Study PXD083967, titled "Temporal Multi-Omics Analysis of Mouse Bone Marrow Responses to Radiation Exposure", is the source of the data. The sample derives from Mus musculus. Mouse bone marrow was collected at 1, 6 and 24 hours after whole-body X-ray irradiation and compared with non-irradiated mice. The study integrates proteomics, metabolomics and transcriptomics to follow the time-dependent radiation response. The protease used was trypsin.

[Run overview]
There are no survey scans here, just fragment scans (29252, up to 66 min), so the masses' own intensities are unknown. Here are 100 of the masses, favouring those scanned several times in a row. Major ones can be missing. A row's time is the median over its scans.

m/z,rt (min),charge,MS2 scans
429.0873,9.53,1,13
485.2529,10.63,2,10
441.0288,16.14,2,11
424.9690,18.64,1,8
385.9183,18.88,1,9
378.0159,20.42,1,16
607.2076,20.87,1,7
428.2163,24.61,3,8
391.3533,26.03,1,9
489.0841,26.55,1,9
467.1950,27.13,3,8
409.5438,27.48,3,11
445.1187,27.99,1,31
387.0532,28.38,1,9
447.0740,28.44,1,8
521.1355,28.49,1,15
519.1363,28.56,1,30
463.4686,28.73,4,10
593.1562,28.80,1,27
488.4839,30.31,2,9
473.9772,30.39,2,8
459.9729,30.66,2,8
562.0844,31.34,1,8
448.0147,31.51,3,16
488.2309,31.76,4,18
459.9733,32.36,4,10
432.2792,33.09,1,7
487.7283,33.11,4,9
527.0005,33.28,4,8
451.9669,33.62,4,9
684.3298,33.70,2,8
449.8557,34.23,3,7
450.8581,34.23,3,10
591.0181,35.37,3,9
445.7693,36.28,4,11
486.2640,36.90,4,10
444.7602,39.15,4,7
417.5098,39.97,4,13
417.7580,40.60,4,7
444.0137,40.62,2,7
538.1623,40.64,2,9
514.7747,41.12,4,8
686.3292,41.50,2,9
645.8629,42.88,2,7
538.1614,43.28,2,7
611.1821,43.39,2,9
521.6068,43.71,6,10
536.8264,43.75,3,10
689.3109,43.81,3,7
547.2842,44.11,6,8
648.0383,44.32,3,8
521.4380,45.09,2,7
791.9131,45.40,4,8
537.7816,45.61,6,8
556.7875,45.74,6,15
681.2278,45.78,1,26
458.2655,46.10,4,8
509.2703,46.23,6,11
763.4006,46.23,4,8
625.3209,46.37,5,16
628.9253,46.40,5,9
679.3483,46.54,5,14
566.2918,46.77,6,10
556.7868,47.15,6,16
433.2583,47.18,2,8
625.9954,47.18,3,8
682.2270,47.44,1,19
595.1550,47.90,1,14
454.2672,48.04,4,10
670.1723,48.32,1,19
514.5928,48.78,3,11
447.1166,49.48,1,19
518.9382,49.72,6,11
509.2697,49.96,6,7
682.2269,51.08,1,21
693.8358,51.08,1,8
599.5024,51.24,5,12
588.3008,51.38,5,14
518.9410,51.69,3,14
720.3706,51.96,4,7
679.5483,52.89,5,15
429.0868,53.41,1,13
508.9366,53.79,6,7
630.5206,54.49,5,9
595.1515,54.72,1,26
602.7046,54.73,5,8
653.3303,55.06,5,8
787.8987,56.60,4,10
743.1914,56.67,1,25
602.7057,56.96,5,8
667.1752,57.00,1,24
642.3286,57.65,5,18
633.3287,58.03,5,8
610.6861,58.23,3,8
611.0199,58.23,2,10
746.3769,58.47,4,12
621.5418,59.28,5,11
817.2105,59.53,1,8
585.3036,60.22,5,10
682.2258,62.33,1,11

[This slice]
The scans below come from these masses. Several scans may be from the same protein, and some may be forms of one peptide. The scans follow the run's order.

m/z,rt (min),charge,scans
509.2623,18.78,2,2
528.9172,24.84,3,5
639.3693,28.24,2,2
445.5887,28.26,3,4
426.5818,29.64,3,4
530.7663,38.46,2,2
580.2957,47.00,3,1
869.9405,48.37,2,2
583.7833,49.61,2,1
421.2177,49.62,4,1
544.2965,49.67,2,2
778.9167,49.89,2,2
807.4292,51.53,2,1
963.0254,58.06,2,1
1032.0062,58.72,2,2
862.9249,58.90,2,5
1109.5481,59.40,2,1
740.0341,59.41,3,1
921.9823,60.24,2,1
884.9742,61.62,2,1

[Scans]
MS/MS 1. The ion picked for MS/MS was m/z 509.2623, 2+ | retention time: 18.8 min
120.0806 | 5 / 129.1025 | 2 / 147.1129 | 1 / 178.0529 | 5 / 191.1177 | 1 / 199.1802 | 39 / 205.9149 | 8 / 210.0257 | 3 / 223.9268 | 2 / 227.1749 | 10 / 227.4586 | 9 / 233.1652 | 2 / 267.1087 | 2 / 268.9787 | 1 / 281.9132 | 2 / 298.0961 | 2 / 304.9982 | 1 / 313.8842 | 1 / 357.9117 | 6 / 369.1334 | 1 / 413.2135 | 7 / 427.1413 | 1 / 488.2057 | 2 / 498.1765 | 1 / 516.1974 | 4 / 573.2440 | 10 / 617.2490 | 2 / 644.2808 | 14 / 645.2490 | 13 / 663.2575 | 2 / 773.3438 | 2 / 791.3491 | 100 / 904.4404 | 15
Fragment ions:
120.0806 → imm. F
129.1025 → y1-H2O
147.1129 → y1
199.1802 → a2
227.1749 → b2
267.1087 → int(HE)
298.0961 → int(C[+57.0215]H)
369.1334 → int(AC[+57.0215]H)
413.2135 → y3
427.1413 → int(C[+57.0215]HE)
498.1765 → int(AC[+57.0215]HE)
516.1974 → int(FAC[+57.0215]H)
573.2440 → y4
644.2808 → y5
773.3438 → y6-H2O
791.3491 → y6
904.4404 → y7
Leading candidate: LIFAC[+57.0215]HEK (confidence 99%)
Protein: Protein S100-A9 (S100a9, P31725)

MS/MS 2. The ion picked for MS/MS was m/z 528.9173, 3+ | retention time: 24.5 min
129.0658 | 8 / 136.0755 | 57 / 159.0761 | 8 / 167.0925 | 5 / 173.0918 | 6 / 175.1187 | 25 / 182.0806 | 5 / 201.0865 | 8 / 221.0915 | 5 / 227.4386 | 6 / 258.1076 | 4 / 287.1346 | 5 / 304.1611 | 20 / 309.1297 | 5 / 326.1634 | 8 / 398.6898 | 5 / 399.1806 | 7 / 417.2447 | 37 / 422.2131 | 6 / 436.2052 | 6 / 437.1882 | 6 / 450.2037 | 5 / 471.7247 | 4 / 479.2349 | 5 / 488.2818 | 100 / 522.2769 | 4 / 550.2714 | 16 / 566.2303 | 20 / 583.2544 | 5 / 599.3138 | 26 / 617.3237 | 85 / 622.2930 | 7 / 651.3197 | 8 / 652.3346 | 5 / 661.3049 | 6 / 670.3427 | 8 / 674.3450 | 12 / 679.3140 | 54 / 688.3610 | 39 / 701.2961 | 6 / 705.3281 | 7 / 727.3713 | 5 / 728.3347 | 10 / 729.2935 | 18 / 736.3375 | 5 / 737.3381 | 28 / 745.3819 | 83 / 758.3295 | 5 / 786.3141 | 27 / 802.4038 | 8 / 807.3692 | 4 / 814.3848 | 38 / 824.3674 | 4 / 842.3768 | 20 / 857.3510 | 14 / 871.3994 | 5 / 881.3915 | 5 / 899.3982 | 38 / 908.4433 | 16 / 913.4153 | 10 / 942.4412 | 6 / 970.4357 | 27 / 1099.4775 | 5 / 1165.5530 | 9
Fragment ions:
136.0755 → imm. Y
175.1187 → y1
287.1346 → y2-NH3
304.1611 → y2
450.2037 → y8++
622.2930 → y5
661.3049 → y6-H2O
679.3140 → y6
736.3375 → y7
881.3915 → y8-H2O
899.3982 → y8
Leading candidate: LEERTGYGGGFNER (confidence 90%)
Protein: Zinc finger Ran-binding domain-containing protein 2 (Zranb2, Q9R020)

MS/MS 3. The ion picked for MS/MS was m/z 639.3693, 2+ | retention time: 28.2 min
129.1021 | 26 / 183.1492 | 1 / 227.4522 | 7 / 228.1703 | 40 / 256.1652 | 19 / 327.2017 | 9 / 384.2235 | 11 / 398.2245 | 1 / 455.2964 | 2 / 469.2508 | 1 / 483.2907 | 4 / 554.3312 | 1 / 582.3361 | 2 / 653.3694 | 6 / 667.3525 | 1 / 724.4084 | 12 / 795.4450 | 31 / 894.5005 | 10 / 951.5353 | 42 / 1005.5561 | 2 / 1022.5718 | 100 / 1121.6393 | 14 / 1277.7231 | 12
Fragment ions:
327.2017 → b3
384.2235 → b4
554.3312 → b6
653.3694 → y5
724.4084 → y6
951.5353 → y9
1277.7231 → parent
Leading candidate: LNVGGLAHEVLR (confidence 90%)
Protein: Potassium voltage gated channel Shab-related subfamily member 1 (Kcnb1, B0LAE2)

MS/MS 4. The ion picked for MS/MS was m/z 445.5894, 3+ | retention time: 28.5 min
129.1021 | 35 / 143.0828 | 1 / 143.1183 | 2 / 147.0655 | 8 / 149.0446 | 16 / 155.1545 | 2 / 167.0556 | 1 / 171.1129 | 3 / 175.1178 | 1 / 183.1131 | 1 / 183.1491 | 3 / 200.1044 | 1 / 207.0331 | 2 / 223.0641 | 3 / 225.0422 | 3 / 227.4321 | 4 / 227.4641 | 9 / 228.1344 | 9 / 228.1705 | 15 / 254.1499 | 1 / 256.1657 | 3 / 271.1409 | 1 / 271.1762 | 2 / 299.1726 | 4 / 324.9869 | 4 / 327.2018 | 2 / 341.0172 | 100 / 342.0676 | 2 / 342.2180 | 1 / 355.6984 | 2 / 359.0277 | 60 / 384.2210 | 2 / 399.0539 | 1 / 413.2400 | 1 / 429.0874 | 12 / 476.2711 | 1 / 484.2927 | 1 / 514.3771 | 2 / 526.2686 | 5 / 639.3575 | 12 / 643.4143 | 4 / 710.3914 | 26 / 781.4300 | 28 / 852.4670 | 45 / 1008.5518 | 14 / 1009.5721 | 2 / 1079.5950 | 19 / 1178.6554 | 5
Fragment ions:
175.1178 → y1
228.1344 → b2
271.1762 → y2-NH3
327.2018 → b3
355.6984 → y5++
384.2210 → b4
476.2711 → y8++
710.3914 → y5
781.4300 → y6
1008.5518 → y9
Leading candidate: LNVGGLAH[+57.0215]EVLR (confidence 50%) / LNVGGLAHE[+57.0215]VLR (confidence 25%)
Same sequence; the site is what is uncertain.
Protein: Potassium voltage gated channel Shab-related subfamily member 1 (Kcnb1, B0LAE2), if the peptide is right

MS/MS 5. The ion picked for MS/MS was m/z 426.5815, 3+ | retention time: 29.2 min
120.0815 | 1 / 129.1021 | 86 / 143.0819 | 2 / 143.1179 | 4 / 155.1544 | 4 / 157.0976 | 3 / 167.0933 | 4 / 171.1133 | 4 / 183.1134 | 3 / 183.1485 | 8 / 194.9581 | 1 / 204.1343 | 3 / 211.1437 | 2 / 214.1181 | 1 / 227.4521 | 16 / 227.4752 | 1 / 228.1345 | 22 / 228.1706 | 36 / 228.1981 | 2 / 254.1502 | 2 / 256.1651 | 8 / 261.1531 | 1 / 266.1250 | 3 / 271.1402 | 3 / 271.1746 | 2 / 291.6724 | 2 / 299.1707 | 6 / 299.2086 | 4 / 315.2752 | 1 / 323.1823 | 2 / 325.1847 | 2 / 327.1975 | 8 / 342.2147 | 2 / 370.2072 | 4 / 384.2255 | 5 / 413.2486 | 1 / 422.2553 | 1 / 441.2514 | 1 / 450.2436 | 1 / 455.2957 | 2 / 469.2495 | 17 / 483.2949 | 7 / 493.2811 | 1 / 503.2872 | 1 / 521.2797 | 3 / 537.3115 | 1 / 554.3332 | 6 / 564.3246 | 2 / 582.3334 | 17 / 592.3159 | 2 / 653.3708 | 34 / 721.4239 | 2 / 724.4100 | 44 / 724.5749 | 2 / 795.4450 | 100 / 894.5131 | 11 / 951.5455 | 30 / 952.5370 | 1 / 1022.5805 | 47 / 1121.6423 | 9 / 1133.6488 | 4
The same neutral mass as scan 3, at another charge. Recurring here: that scan's b3, b4, b6, y5, y6 and y9.
Fragment ions:
214.1181 → int(VGG)
228.1345 → b2
271.1402 → int(NVG)
271.1746 → y2-NH3
299.1707 → int(GGLA)
299.2086 → a3
327.1975 → b3
384.2255 → b4
413.2486 → a5
441.2514 → b5
537.3115 → b6-NH3
554.3332 → b6
653.3708 → y5
724.4100 → y6
894.5131 → y8
951.5455 → y9
Leading candidate: LNVGGLAHEVLR (confidence 95%)
Protein: Potassium voltage gated channel Shab-related subfamily member 1 (Kcnb1, B0LAE2)

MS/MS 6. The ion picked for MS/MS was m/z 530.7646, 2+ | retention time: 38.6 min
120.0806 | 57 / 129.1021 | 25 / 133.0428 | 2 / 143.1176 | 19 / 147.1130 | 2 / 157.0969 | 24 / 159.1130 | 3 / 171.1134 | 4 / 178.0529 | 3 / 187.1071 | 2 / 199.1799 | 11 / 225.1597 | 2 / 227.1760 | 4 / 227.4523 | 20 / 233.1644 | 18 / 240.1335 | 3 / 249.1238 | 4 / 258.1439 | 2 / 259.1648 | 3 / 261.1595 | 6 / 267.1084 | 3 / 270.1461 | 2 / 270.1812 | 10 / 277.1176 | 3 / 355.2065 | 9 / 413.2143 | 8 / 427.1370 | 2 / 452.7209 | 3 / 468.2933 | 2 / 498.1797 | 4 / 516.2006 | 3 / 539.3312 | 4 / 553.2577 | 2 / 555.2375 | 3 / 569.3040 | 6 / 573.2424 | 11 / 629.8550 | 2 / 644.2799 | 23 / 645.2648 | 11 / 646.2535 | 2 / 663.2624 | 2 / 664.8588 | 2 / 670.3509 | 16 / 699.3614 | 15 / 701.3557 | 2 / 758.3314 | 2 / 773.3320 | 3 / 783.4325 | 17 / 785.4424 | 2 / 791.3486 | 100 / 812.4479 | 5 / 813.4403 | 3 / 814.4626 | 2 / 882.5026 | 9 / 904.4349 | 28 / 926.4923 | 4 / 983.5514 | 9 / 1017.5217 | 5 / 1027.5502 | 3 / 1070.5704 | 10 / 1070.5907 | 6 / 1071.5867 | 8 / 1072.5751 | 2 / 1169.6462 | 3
Relative to scan 1, this peptide measures about 43.00 Da heavier. Shared peaks include that scan's y1, y3, y4, y5, y6 and y7. Shifted by that mass: scan 1's b2 to 270.1812.
Fragment ions:
120.0806 → imm. F
129.1021 → a1
133.0428 → imm. C(cam)
147.1130 → y1
157.0969 → b1
233.1644 → int(IF-CO)
258.1439 → y2-H2O
261.1595 → int(IF)
267.1084 → int(HE)
270.1812 → b2
413.2143 → y3
427.1370 → int(C[+57.0215]HE)
452.7209 → y7++
498.1797 → int(AC[+57.0215]HE)
516.2006 → int(FAC[+57.0215]H)
555.2375 → y4-H2O
573.2424 → y4
644.2799 → y5
773.3320 → y6-H2O
791.3486 → y6
904.4349 → y7
Leading candidate: [+43.0058]-LIFAC[+57.0215]HEK (confidence 85%)
Protein: Protein S100-A9 (S100a9, P31725)

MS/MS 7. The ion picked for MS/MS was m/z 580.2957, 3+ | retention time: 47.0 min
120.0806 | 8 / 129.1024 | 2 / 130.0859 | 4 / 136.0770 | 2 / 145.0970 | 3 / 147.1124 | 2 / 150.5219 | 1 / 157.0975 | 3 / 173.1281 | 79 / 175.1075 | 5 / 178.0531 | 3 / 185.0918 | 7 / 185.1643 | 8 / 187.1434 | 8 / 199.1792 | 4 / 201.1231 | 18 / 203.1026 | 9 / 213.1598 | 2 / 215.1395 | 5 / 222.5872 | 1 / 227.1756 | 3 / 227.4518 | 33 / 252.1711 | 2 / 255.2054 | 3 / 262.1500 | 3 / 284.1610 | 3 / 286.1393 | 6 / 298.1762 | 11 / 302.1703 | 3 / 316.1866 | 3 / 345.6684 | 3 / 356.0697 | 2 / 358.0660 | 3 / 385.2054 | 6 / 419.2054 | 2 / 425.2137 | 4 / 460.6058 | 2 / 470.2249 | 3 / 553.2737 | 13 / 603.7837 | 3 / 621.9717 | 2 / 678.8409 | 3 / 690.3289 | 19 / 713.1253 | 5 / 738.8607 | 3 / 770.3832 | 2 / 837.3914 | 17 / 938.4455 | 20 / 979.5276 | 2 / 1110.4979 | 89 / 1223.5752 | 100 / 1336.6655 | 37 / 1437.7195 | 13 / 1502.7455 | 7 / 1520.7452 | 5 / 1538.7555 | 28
Fragment ions:
120.0806 → imm. F
136.0770 → imm. Y
173.1281 → a2
175.1075 → int(TT-CO)
185.0918 → int(TT-H2O)
187.1434 → int(IT-CO)
199.1792 → int(II-CO)
201.1231 → b2
203.1026 → int(TT)
215.1395 → int(IT)
227.1756 → int(II)
262.1500 → y2
284.1610 → b3-H2O
286.1393 → int(ID[+57.0215])
298.1762 → int(ITT-H2O)
302.1703 → b3
316.1866 → int(ITT)
345.6684 → y5++
385.2054 → b4-H2O
419.2054 → y6++
425.2137 → y3
553.2737 → y4
603.7837 → y9-NH3++
690.3289 → y5
837.3914 → y6
938.4455 → y7
1110.4979 → y8
1223.5752 → y9
1336.6655 → y10
1437.7195 → y11
1520.7452 → y12-H2O
1538.7555 → y12
Leading candidate: SITTIID[+57.0215]TFHQYSR (confidence 90%)
Protein: Protein S100-A9 (S100a9, P31725)

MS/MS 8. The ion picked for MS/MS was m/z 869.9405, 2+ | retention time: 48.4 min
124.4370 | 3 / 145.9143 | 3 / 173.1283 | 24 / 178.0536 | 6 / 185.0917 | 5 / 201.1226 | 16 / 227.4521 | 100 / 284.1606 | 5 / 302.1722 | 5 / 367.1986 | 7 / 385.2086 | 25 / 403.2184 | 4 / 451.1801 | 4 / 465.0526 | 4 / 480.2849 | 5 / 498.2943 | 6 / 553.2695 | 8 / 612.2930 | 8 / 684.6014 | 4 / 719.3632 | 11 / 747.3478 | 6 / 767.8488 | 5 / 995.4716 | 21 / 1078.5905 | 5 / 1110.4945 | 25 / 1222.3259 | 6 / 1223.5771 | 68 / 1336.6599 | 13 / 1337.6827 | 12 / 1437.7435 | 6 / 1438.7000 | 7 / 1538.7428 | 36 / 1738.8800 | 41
Same neutral mass as scan 7, at another charge. A modification may sit on another residue here, which would move the fragments between the two sites. Shared peaks include scan 7's b2, b3, y4, y8, y9, y10 and y12.
Fragment ions:
173.1283 → a2
201.1226 → b2
284.1606 → b3-H2O
302.1722 → b3
385.2086 → b4-H2O
403.2184 → b4
498.2943 → b5-H2O
553.2695 → y4
612.2930 → y9++
719.3632 → y11++
747.3478 → y5
995.4716 → y7
1110.4945 → y8
1223.5771 → y9
1336.6599 → y10
1538.7428 → y12
1738.8800 → parent
Leading candidate: SITTIIDTFH[+57.0215]QYSR (confidence 90%)
Protein: Protein S100-A9 (S100a9, P31725)

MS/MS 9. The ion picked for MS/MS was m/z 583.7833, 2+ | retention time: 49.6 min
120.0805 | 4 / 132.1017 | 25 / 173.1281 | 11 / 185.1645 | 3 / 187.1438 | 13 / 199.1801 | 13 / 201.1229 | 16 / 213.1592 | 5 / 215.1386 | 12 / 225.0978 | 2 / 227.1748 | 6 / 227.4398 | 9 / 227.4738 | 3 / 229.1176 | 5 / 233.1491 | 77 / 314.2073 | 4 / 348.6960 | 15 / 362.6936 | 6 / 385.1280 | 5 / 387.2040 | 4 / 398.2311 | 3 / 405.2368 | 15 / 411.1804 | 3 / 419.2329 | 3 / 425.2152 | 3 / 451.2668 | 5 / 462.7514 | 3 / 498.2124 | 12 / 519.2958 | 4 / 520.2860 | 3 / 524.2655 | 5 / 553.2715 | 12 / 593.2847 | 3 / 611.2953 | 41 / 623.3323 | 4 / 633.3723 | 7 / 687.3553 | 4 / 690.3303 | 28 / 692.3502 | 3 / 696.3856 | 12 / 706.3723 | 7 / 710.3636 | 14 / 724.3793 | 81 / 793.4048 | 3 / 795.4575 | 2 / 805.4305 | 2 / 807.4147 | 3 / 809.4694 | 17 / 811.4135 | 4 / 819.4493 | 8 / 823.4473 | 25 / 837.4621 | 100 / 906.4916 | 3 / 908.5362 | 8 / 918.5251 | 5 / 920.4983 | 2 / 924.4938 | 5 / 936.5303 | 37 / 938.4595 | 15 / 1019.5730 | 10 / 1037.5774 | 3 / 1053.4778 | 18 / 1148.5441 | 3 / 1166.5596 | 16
Relative to scan 7, the neutral mass is about 572.31 Da lighter. Shared peaks include scan 7's y3, y4, y5 and y7.
Fragment ions:
120.0805 → imm. F
201.1229 → a2
229.1176 → b2
425.2152 → y3
553.2715 → y4
690.3303 → y5
938.4595 → y7
1053.4778 → y8
1166.5596 → parent
Leading candidate: IDTFHQYSR (confidence 65%)
Protein: Protein S100-A9 (S100a9, P31725), if the peptide is right

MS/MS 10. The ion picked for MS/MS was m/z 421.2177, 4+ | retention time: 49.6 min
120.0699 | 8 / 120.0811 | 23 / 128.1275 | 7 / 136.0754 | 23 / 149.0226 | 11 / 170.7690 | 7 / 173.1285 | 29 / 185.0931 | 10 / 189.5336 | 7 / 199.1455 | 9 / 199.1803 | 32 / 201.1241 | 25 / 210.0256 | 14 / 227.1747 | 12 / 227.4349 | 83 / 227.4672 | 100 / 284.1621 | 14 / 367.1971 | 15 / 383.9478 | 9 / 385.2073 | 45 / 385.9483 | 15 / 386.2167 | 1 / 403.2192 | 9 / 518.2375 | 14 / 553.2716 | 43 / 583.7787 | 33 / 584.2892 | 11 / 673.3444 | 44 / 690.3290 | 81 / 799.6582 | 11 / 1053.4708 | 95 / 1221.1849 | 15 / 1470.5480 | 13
Relative to scan 7, this peptide measures about 57.02 Da lighter. Shared peaks include that scan's b2, y4 and y5. Shifted by that mass: scan 7's y8 to 1053.4708.
Fragment ions:
120.0811 → imm. F
136.0754 → imm. Y
173.1285 → a2
199.1803 → int(II-CO)
201.1241 → b2
227.1747 → int(II)
284.1621 → b3-H2O
385.2073 → b4-H2O
403.2192 → b4
518.2375 → y8-H2O++
553.2716 → y4
583.7787 → y9++
690.3290 → y5
1053.4708 → y8
Leading candidate: SITTIIDTFHQYSR (confidence 90%)
Protein: Protein S100-A9 (S100a9, P31725)

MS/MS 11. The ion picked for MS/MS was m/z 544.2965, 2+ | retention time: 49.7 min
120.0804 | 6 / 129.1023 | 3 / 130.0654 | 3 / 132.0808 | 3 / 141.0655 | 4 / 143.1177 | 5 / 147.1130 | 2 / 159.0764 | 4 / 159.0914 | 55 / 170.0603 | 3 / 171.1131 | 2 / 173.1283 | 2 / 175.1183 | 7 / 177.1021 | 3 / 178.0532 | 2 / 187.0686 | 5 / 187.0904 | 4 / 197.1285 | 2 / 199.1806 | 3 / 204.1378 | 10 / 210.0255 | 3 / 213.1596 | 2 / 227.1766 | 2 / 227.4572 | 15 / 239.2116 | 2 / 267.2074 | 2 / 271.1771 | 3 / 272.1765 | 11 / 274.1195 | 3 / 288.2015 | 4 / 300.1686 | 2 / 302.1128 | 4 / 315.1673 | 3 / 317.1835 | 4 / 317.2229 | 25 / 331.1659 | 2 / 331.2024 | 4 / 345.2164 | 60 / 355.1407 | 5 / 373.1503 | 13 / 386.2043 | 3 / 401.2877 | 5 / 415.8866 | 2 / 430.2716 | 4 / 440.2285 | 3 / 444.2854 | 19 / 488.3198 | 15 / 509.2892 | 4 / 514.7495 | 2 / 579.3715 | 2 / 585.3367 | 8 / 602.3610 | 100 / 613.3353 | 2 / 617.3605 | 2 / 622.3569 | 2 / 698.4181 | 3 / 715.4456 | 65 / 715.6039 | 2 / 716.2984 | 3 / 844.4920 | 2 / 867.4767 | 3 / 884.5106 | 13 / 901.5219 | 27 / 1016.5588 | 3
Fragment ions:
159.0764 → a2
159.0914 → imm. W
175.1183 → y1
187.0686 → b2
199.1806 → int(II-CO)
227.1766 → int(II)
271.1771 → y2-NH3
272.1765 → int(WI-CO)
274.1195 → int(DW-CO)
288.2015 → y2
300.1686 → int(WI)
302.1128 → int(DW)
315.1673 → int(INS)
355.1407 → b3-H2O
373.1503 → b3
401.2877 → y3
488.3198 → y4
585.3367 → y5-NH3
602.3610 → y5
698.4181 → y6-NH3
715.4456 → y6
884.5106 → y7-NH3
901.5219 → y7
1016.5588 → y8
Leading candidate: ADWINSIIR (confidence 99%)
Protein: Neutrophil elastase (Elane, Q3UP87)

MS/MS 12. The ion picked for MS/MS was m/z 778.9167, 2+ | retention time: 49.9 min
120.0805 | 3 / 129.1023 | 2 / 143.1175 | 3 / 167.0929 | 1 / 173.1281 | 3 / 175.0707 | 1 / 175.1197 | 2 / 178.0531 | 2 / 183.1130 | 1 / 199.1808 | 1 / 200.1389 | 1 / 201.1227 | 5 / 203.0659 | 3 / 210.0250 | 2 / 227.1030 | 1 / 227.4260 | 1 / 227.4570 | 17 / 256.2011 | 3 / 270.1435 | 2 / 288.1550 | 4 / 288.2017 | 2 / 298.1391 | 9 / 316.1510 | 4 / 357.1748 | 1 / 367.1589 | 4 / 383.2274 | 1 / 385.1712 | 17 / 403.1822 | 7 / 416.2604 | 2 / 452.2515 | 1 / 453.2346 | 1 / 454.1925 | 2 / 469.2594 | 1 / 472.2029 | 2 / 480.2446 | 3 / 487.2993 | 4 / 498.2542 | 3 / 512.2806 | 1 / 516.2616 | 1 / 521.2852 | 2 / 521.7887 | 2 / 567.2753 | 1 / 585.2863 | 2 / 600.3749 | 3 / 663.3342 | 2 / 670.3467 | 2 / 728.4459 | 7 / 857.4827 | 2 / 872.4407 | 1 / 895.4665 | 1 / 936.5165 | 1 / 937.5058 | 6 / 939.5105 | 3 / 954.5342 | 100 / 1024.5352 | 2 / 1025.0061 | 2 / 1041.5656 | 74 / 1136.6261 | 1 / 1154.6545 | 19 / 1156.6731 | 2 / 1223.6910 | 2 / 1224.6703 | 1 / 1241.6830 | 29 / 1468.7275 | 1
Fragment ions:
173.1281 → int(SI-CO)
175.0707 → a2
175.1197 → y1
183.1130 → int(SI-H2O)
201.1227 → int(SI)
203.0659 → b2
227.1030 → int(PE)
288.1550 → a3
288.2017 → y2
298.1391 → b3-H2O
316.1510 → b3
385.1712 → b4-H2O
403.1822 → b4
416.2604 → y3
469.2594 → y8-NH3++
487.2993 → y4
498.2542 → b5-H2O
512.2806 → y9-H2O++
516.2616 → b5
521.2852 → y9++
585.2863 → b6-H2O
600.3749 → y5
728.4459 → y6
857.4827 → y7
936.5165 → y8-H2O
937.5058 → y8-NH3
954.5342 → y8
1024.5352 → y9-NH3
1041.5656 → y9
1136.6261 → y10-H2O
1154.6545 → y10
1223.6910 → y11-H2O
1224.6703 → y11-NH3
1241.6830 → y11
Leading candidate: DSISLSPEQLAQLR (confidence 99%)
Protein: Carbonic anhydrase 1 (Ca1, P13634)

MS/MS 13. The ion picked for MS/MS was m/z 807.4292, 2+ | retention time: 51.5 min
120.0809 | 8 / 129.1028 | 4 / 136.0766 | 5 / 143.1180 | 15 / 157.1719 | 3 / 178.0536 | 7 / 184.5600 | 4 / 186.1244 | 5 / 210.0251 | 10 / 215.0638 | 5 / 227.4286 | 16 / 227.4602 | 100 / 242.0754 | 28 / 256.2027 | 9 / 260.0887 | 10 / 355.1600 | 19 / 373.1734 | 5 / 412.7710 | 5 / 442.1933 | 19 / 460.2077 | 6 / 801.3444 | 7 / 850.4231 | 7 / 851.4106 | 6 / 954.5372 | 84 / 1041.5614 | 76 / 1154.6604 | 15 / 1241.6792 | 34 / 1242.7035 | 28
Fragment ions:
242.0754 → b2-H2O
260.0887 → b2
355.1600 → b3-H2O
373.1734 → b3
442.1933 → b4-H2O
460.2077 → b4
954.5372 → y8
1041.5614 → y9
1154.6604 → y10
1241.6792 → y11
Leading candidate: [+57.0215]-DSISLSPEQLAQLR (confidence 20%) / D[+57.0215]SISLSPEQLAQLR (confidence 20%)
Same sequence; the site is what is uncertain.
Protein: Carbonic anhydrase 1 (Ca1, P13634), if the peptide is right

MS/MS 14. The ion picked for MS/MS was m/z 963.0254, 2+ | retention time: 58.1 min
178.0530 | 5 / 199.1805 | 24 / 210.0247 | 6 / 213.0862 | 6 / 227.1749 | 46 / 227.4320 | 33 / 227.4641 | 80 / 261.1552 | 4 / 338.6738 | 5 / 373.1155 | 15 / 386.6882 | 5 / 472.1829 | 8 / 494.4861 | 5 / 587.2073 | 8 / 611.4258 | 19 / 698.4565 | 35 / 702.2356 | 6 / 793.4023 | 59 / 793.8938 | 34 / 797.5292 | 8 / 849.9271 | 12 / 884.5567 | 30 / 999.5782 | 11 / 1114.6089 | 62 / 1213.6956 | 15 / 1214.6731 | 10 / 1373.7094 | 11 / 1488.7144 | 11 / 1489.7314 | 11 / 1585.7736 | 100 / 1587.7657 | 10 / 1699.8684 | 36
Fragment ions:
199.1805 → a2
213.0862 → int(PD)
227.1749 → b2
373.1155 → int(PDC[+57.0215])
472.1829 → int(PDC[+57.0215]V)
611.4258 → y5
698.4565 → y6
702.2356 → int(PDC[+57.0215]VDD)
793.4023 → y14++
797.5292 → y7
849.9271 → y15++
884.5567 → y8
999.5782 → y9
1114.6089 → y10
1213.6956 → y11
1373.7094 → y12
1488.7144 → y13
1585.7736 → y14
Leading candidate: LILPDC[+57.0215]VDDSVSPIILR (confidence 99%)
Protein: Predicted gene, 49368 (Gm49368, Q3U1U4)

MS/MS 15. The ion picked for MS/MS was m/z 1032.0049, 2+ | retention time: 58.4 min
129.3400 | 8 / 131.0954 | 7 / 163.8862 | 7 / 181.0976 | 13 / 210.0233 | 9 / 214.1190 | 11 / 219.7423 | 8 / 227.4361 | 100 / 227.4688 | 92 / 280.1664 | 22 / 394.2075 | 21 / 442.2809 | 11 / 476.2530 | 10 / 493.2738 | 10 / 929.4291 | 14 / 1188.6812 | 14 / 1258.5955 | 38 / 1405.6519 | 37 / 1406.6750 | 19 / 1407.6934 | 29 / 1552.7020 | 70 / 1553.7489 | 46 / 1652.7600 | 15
Fragment ions:
214.1190 → b2
394.2075 → b4-H2O
442.2809 → y4
493.2738 → b5-H2O
929.4291 → y8
1258.5955 → y11
1405.6519 → y12
1552.7020 → y13
Leading candidate: VNPTVFFDITADD[+57.0215]EPLGR (confidence 15%) / VNPTVFFDITAD[+57.0215]DEPLGR (confidence 15%) / VNPTVFFDITADDE[+57.0215]PLGR (confidence 10%)
Same sequence; the site is what is uncertain.
Protein: Peptidyl-prolyl cis-trans isomerase A (Ppia, P17742), if the peptide is right

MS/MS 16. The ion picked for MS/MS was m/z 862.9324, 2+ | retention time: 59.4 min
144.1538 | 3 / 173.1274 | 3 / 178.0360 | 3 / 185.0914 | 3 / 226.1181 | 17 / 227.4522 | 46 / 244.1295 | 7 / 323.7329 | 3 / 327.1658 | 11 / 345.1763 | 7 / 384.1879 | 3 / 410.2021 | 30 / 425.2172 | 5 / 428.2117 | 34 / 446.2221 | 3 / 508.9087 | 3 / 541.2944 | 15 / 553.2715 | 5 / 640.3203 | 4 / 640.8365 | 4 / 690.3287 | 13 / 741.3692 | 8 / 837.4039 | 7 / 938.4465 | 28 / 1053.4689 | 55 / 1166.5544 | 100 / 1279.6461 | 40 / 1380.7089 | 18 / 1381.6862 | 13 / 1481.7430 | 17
Relative to scan 7, the neutral mass is about 14.02 Da lighter. Recurring here: scan 7's y3, y4, y5, y6 and y7.
Fragment ions:
226.1181 → b2-H2O
244.1295 → b2
327.1658 → b3-H2O
345.1763 → b3
425.2172 → y3
428.2117 → b4-H2O
446.2221 → b4
541.2944 → b5-H2O
553.2715 → y4
640.3203 → y10++
690.3287 → y5
741.3692 → y12++
837.4039 → y6
938.4465 → y7
1053.4689 → y8
1166.5544 → y9
1279.6461 → y10
1380.7089 → y11
1481.7430 → y12
Leading candidate: [+43.0058]-SITTIIDTFHQYSR (confidence 85%)
Protein: Protein S100-A9 (S100a9, P31725)

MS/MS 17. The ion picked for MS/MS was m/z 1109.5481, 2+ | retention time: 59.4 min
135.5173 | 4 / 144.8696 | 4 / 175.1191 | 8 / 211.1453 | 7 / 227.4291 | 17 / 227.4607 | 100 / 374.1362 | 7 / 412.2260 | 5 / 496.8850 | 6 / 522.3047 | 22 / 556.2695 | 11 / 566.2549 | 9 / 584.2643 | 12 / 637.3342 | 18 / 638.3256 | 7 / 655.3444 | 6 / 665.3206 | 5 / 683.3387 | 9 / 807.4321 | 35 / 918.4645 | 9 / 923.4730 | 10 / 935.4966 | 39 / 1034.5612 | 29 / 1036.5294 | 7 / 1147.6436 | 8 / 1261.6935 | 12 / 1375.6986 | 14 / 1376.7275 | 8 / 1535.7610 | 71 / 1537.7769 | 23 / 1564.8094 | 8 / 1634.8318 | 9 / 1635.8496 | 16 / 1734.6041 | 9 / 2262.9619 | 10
Fragment ions:
175.1191 → y1
211.1453 → int(PL)
374.1362 → b5
522.3047 → y4
556.2695 → a7
566.2549 → b7-H2O
584.2643 → b7
637.3342 → y5
655.3444 → a8
665.3206 → b8-H2O
683.3387 → b8
807.4321 → y7
918.4645 → y8-NH3
935.4966 → y8
1034.5612 → y9
1147.6436 → y10
1261.6935 → y11
1535.7610 → y13
1634.8318 → y14
Leading candidate: GDSGGPLVC[+57.0215]NNLVQGIDSFIR (confidence 99%)
Protein: Neutrophil elastase (Elane, Q3UP87)

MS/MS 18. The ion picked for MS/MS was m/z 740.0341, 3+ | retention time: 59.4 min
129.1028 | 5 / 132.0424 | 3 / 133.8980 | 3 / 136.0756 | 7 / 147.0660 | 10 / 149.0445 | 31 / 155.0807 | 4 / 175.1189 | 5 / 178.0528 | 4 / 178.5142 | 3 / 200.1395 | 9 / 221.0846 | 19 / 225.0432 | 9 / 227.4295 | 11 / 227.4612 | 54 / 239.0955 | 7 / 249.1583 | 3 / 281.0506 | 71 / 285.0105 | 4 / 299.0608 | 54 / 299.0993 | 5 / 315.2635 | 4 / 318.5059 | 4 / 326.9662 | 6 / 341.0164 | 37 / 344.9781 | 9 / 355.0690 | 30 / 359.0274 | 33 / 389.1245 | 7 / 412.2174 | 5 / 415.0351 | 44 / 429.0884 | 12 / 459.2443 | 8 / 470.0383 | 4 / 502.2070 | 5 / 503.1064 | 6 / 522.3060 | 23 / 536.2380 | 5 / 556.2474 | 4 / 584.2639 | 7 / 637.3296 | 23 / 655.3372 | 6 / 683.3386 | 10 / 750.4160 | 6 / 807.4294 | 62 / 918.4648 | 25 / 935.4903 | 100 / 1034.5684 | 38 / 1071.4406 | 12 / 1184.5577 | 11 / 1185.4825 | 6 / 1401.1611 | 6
Same neutral mass as scan 17, in a different charge state and at about the same time. The peaks in common include scan 17's b7, b8, y1, y4, y5, y7, y8 and y9.
Fragment ions:
175.1189 → y1
299.0993 → b4-H2O
389.1245 → int(C[+57.0215]NN)
459.2443 → y8-H2O++
502.2070 → int(C[+57.0215]NNL)
522.3060 → y4
584.2639 → b7
637.3296 → y5
655.3372 → a8
683.3386 → b8
750.4160 → y6
807.4294 → y7
918.4648 → y8-NH3
935.4903 → y8
1034.5684 → y9
1071.4406 → b11
1184.5577 → b12
Leading candidate: GDSGGPLVC[+57.0215]NNLVQGIDSFIR (confidence 99%)
Protein: Neutrophil elastase (Elane, Q3UP87)

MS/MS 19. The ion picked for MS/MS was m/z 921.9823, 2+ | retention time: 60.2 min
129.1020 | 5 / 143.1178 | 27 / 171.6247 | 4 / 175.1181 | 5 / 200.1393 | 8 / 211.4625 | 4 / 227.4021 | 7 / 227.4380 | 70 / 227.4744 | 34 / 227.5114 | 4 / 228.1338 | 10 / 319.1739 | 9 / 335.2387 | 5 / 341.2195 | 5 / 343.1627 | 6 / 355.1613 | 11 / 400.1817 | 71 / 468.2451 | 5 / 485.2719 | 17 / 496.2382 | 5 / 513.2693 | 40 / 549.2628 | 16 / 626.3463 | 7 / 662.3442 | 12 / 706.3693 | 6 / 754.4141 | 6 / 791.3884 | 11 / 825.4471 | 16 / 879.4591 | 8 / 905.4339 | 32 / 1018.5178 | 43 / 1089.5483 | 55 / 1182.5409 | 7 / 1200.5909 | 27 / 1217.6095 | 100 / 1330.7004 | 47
Fragment ions:
143.1178 → a1
175.1181 → y1
200.1393 → a2
228.1338 → b2
319.1739 → y3
343.1627 → int(GGDL)
400.1817 → b4
485.2719 → a5
513.2693 → b5
549.2628 → y5
626.3463 → b6
662.3442 → y6
754.4141 → b7
791.3884 → y7
825.4471 → b8
905.4339 → y8
1018.5178 → y9
1089.5483 → y10
1200.5909 → y11-NH3
1217.6095 → y11
1330.7004 → y12
Leading candidate: [+57.0215]-LGGDLLQALNEITESGR (confidence 55%) / LGGD[+57.0215]LLQALNEITESGR (confidence 15%)
Same sequence; the site is what is uncertain.
Protein: Integrin beta-2 (Itgb2, P11835), if the peptide is right

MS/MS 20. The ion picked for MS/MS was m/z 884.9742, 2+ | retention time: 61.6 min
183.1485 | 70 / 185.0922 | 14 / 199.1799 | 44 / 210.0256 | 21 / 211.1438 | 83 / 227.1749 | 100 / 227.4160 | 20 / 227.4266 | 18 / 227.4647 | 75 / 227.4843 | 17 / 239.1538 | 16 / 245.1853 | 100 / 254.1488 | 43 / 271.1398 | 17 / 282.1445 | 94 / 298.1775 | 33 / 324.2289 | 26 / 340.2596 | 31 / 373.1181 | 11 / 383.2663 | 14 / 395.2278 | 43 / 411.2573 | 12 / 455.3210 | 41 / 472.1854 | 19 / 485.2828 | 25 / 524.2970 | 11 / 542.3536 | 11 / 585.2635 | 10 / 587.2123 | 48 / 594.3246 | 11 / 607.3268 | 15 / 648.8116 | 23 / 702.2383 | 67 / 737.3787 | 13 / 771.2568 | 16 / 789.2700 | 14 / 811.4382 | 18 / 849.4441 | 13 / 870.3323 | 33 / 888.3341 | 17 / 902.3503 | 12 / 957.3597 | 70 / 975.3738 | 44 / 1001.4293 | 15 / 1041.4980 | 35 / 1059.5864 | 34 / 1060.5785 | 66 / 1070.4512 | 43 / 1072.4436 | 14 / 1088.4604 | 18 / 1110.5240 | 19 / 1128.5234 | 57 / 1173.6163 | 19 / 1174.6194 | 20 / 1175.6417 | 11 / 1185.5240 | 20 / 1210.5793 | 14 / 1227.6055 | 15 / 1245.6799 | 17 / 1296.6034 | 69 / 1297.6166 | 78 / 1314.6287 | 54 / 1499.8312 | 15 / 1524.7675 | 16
Against scan 14, the neutral mass is about 156.10 Da lighter. Shared peaks include that scan's b2. Shifted by that mass: that scan's y5 to 455.3210 (y4 here), y6 to 542.3536 (y5 here).
Fragment ions:
199.1799 → a2
227.1749 → b2
245.1853 → y2
298.1775 → int(SPI)
324.2289 → int(ILP)
340.2596 → b3
373.1181 → int(PDC[+57.0215])
411.2573 → int(SPII)
455.3210 → y4
472.1854 → int(PDC[+57.0215]V)
542.3536 → y5
587.2123 → int(PDC[+57.0215]VD)
702.2383 → int(PDC[+57.0215]VDD)
811.4382 → b7
1041.4980 → b9
1110.5240 → b10-H2O
1128.5234 → b10
1227.6055 → b11
1296.6034 → b12-H2O
1297.6166 → b12-H2O isotope
1314.6287 → b12
1524.7675 → b14
Leading candidate: LILPDC[+57.0215]VDDSVSPIIL (confidence 99%)
Protein: Predicted gene, 49368 (Gm49368, Q3U1U4)

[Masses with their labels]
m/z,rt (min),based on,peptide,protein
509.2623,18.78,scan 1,LIFAC[+57.0215]HEK,S100a9
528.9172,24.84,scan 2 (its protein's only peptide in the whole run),LEERTGYGGGFNER,Zranb2 (rests on one peptide)
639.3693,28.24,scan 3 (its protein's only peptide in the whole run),LNVGGLAHEVLR,Kcnb1 (rests on one peptide)
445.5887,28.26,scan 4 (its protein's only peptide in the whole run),LNVGGLAH[+57.0215]EVLR (only a guess),"Kcnb1, if the peptide is right (rests on one peptide)"
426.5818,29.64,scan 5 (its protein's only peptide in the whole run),LNVGGLAHEVLR,Kcnb1 (rests on one peptide)
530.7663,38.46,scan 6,[+43.0058]-LIFAC[+57.0215]HEK,S100a9
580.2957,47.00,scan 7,SITTIID[+57.0215]TFHQYSR,S100a9
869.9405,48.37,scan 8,SITTIIDTFH[+57.0215]QYSR,S100a9
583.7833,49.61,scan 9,IDTFHQYSR (uncertain),"S100a9, if the peptide is right"
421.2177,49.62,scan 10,SITTIIDTFHQYSR,S100a9
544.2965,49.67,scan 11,ADWINSIIR,Elane
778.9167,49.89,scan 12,DSISLSPEQLAQLR,Ca1
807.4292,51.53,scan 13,[+57.0215]-DSISLSPEQLAQLR (only a guess),"Ca1, if the peptide is right"
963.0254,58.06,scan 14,LILPDC[+57.0215]VDDSVSPIILR,"Predicted gene, 49368 (Q3U1U4)"
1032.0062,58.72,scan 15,VNPTVFFDITADD[+57.0215]EPLGR (only a guess),"Ppia, if the peptide is right"
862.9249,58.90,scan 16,[+43.0058]-SITTIIDTFHQYSR,S100a9
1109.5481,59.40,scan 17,GDSGGPLVC[+57.0215]NNLVQGIDSFIR,Elane
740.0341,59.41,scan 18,GDSGGPLVC[+57.0215]NNLVQGIDSFIR,Elane
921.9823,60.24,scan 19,[+57.0215]-LGGDLLQALNEITESGR (uncertain),"Itgb2, if the peptide is right"
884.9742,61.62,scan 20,LILPDC[+57.0215]VDDSVSPIIL,"Predicted gene, 49368 (Q3U1U4)"

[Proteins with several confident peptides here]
- Scans 1, 6, 7, 8, 10 and 16: 2 peptides of Protein S100-A9 (S100a9, P31725). These scans cover residues 12-25 and 87-94 of its 113 residues. Scan 9 may belong here too.
- Scans 11, 17 and 18: 2 peptides of Neutrophil elastase (Elane, Q3UP87). These scans cover residues 200-220 and 239-247 of its 265 residues.
- Scans 14 and 20: 2 peptides of Predicted gene, 49368 (Gm49368, Q3U1U4). These scans cover residues 716-732 of its 1232 residues.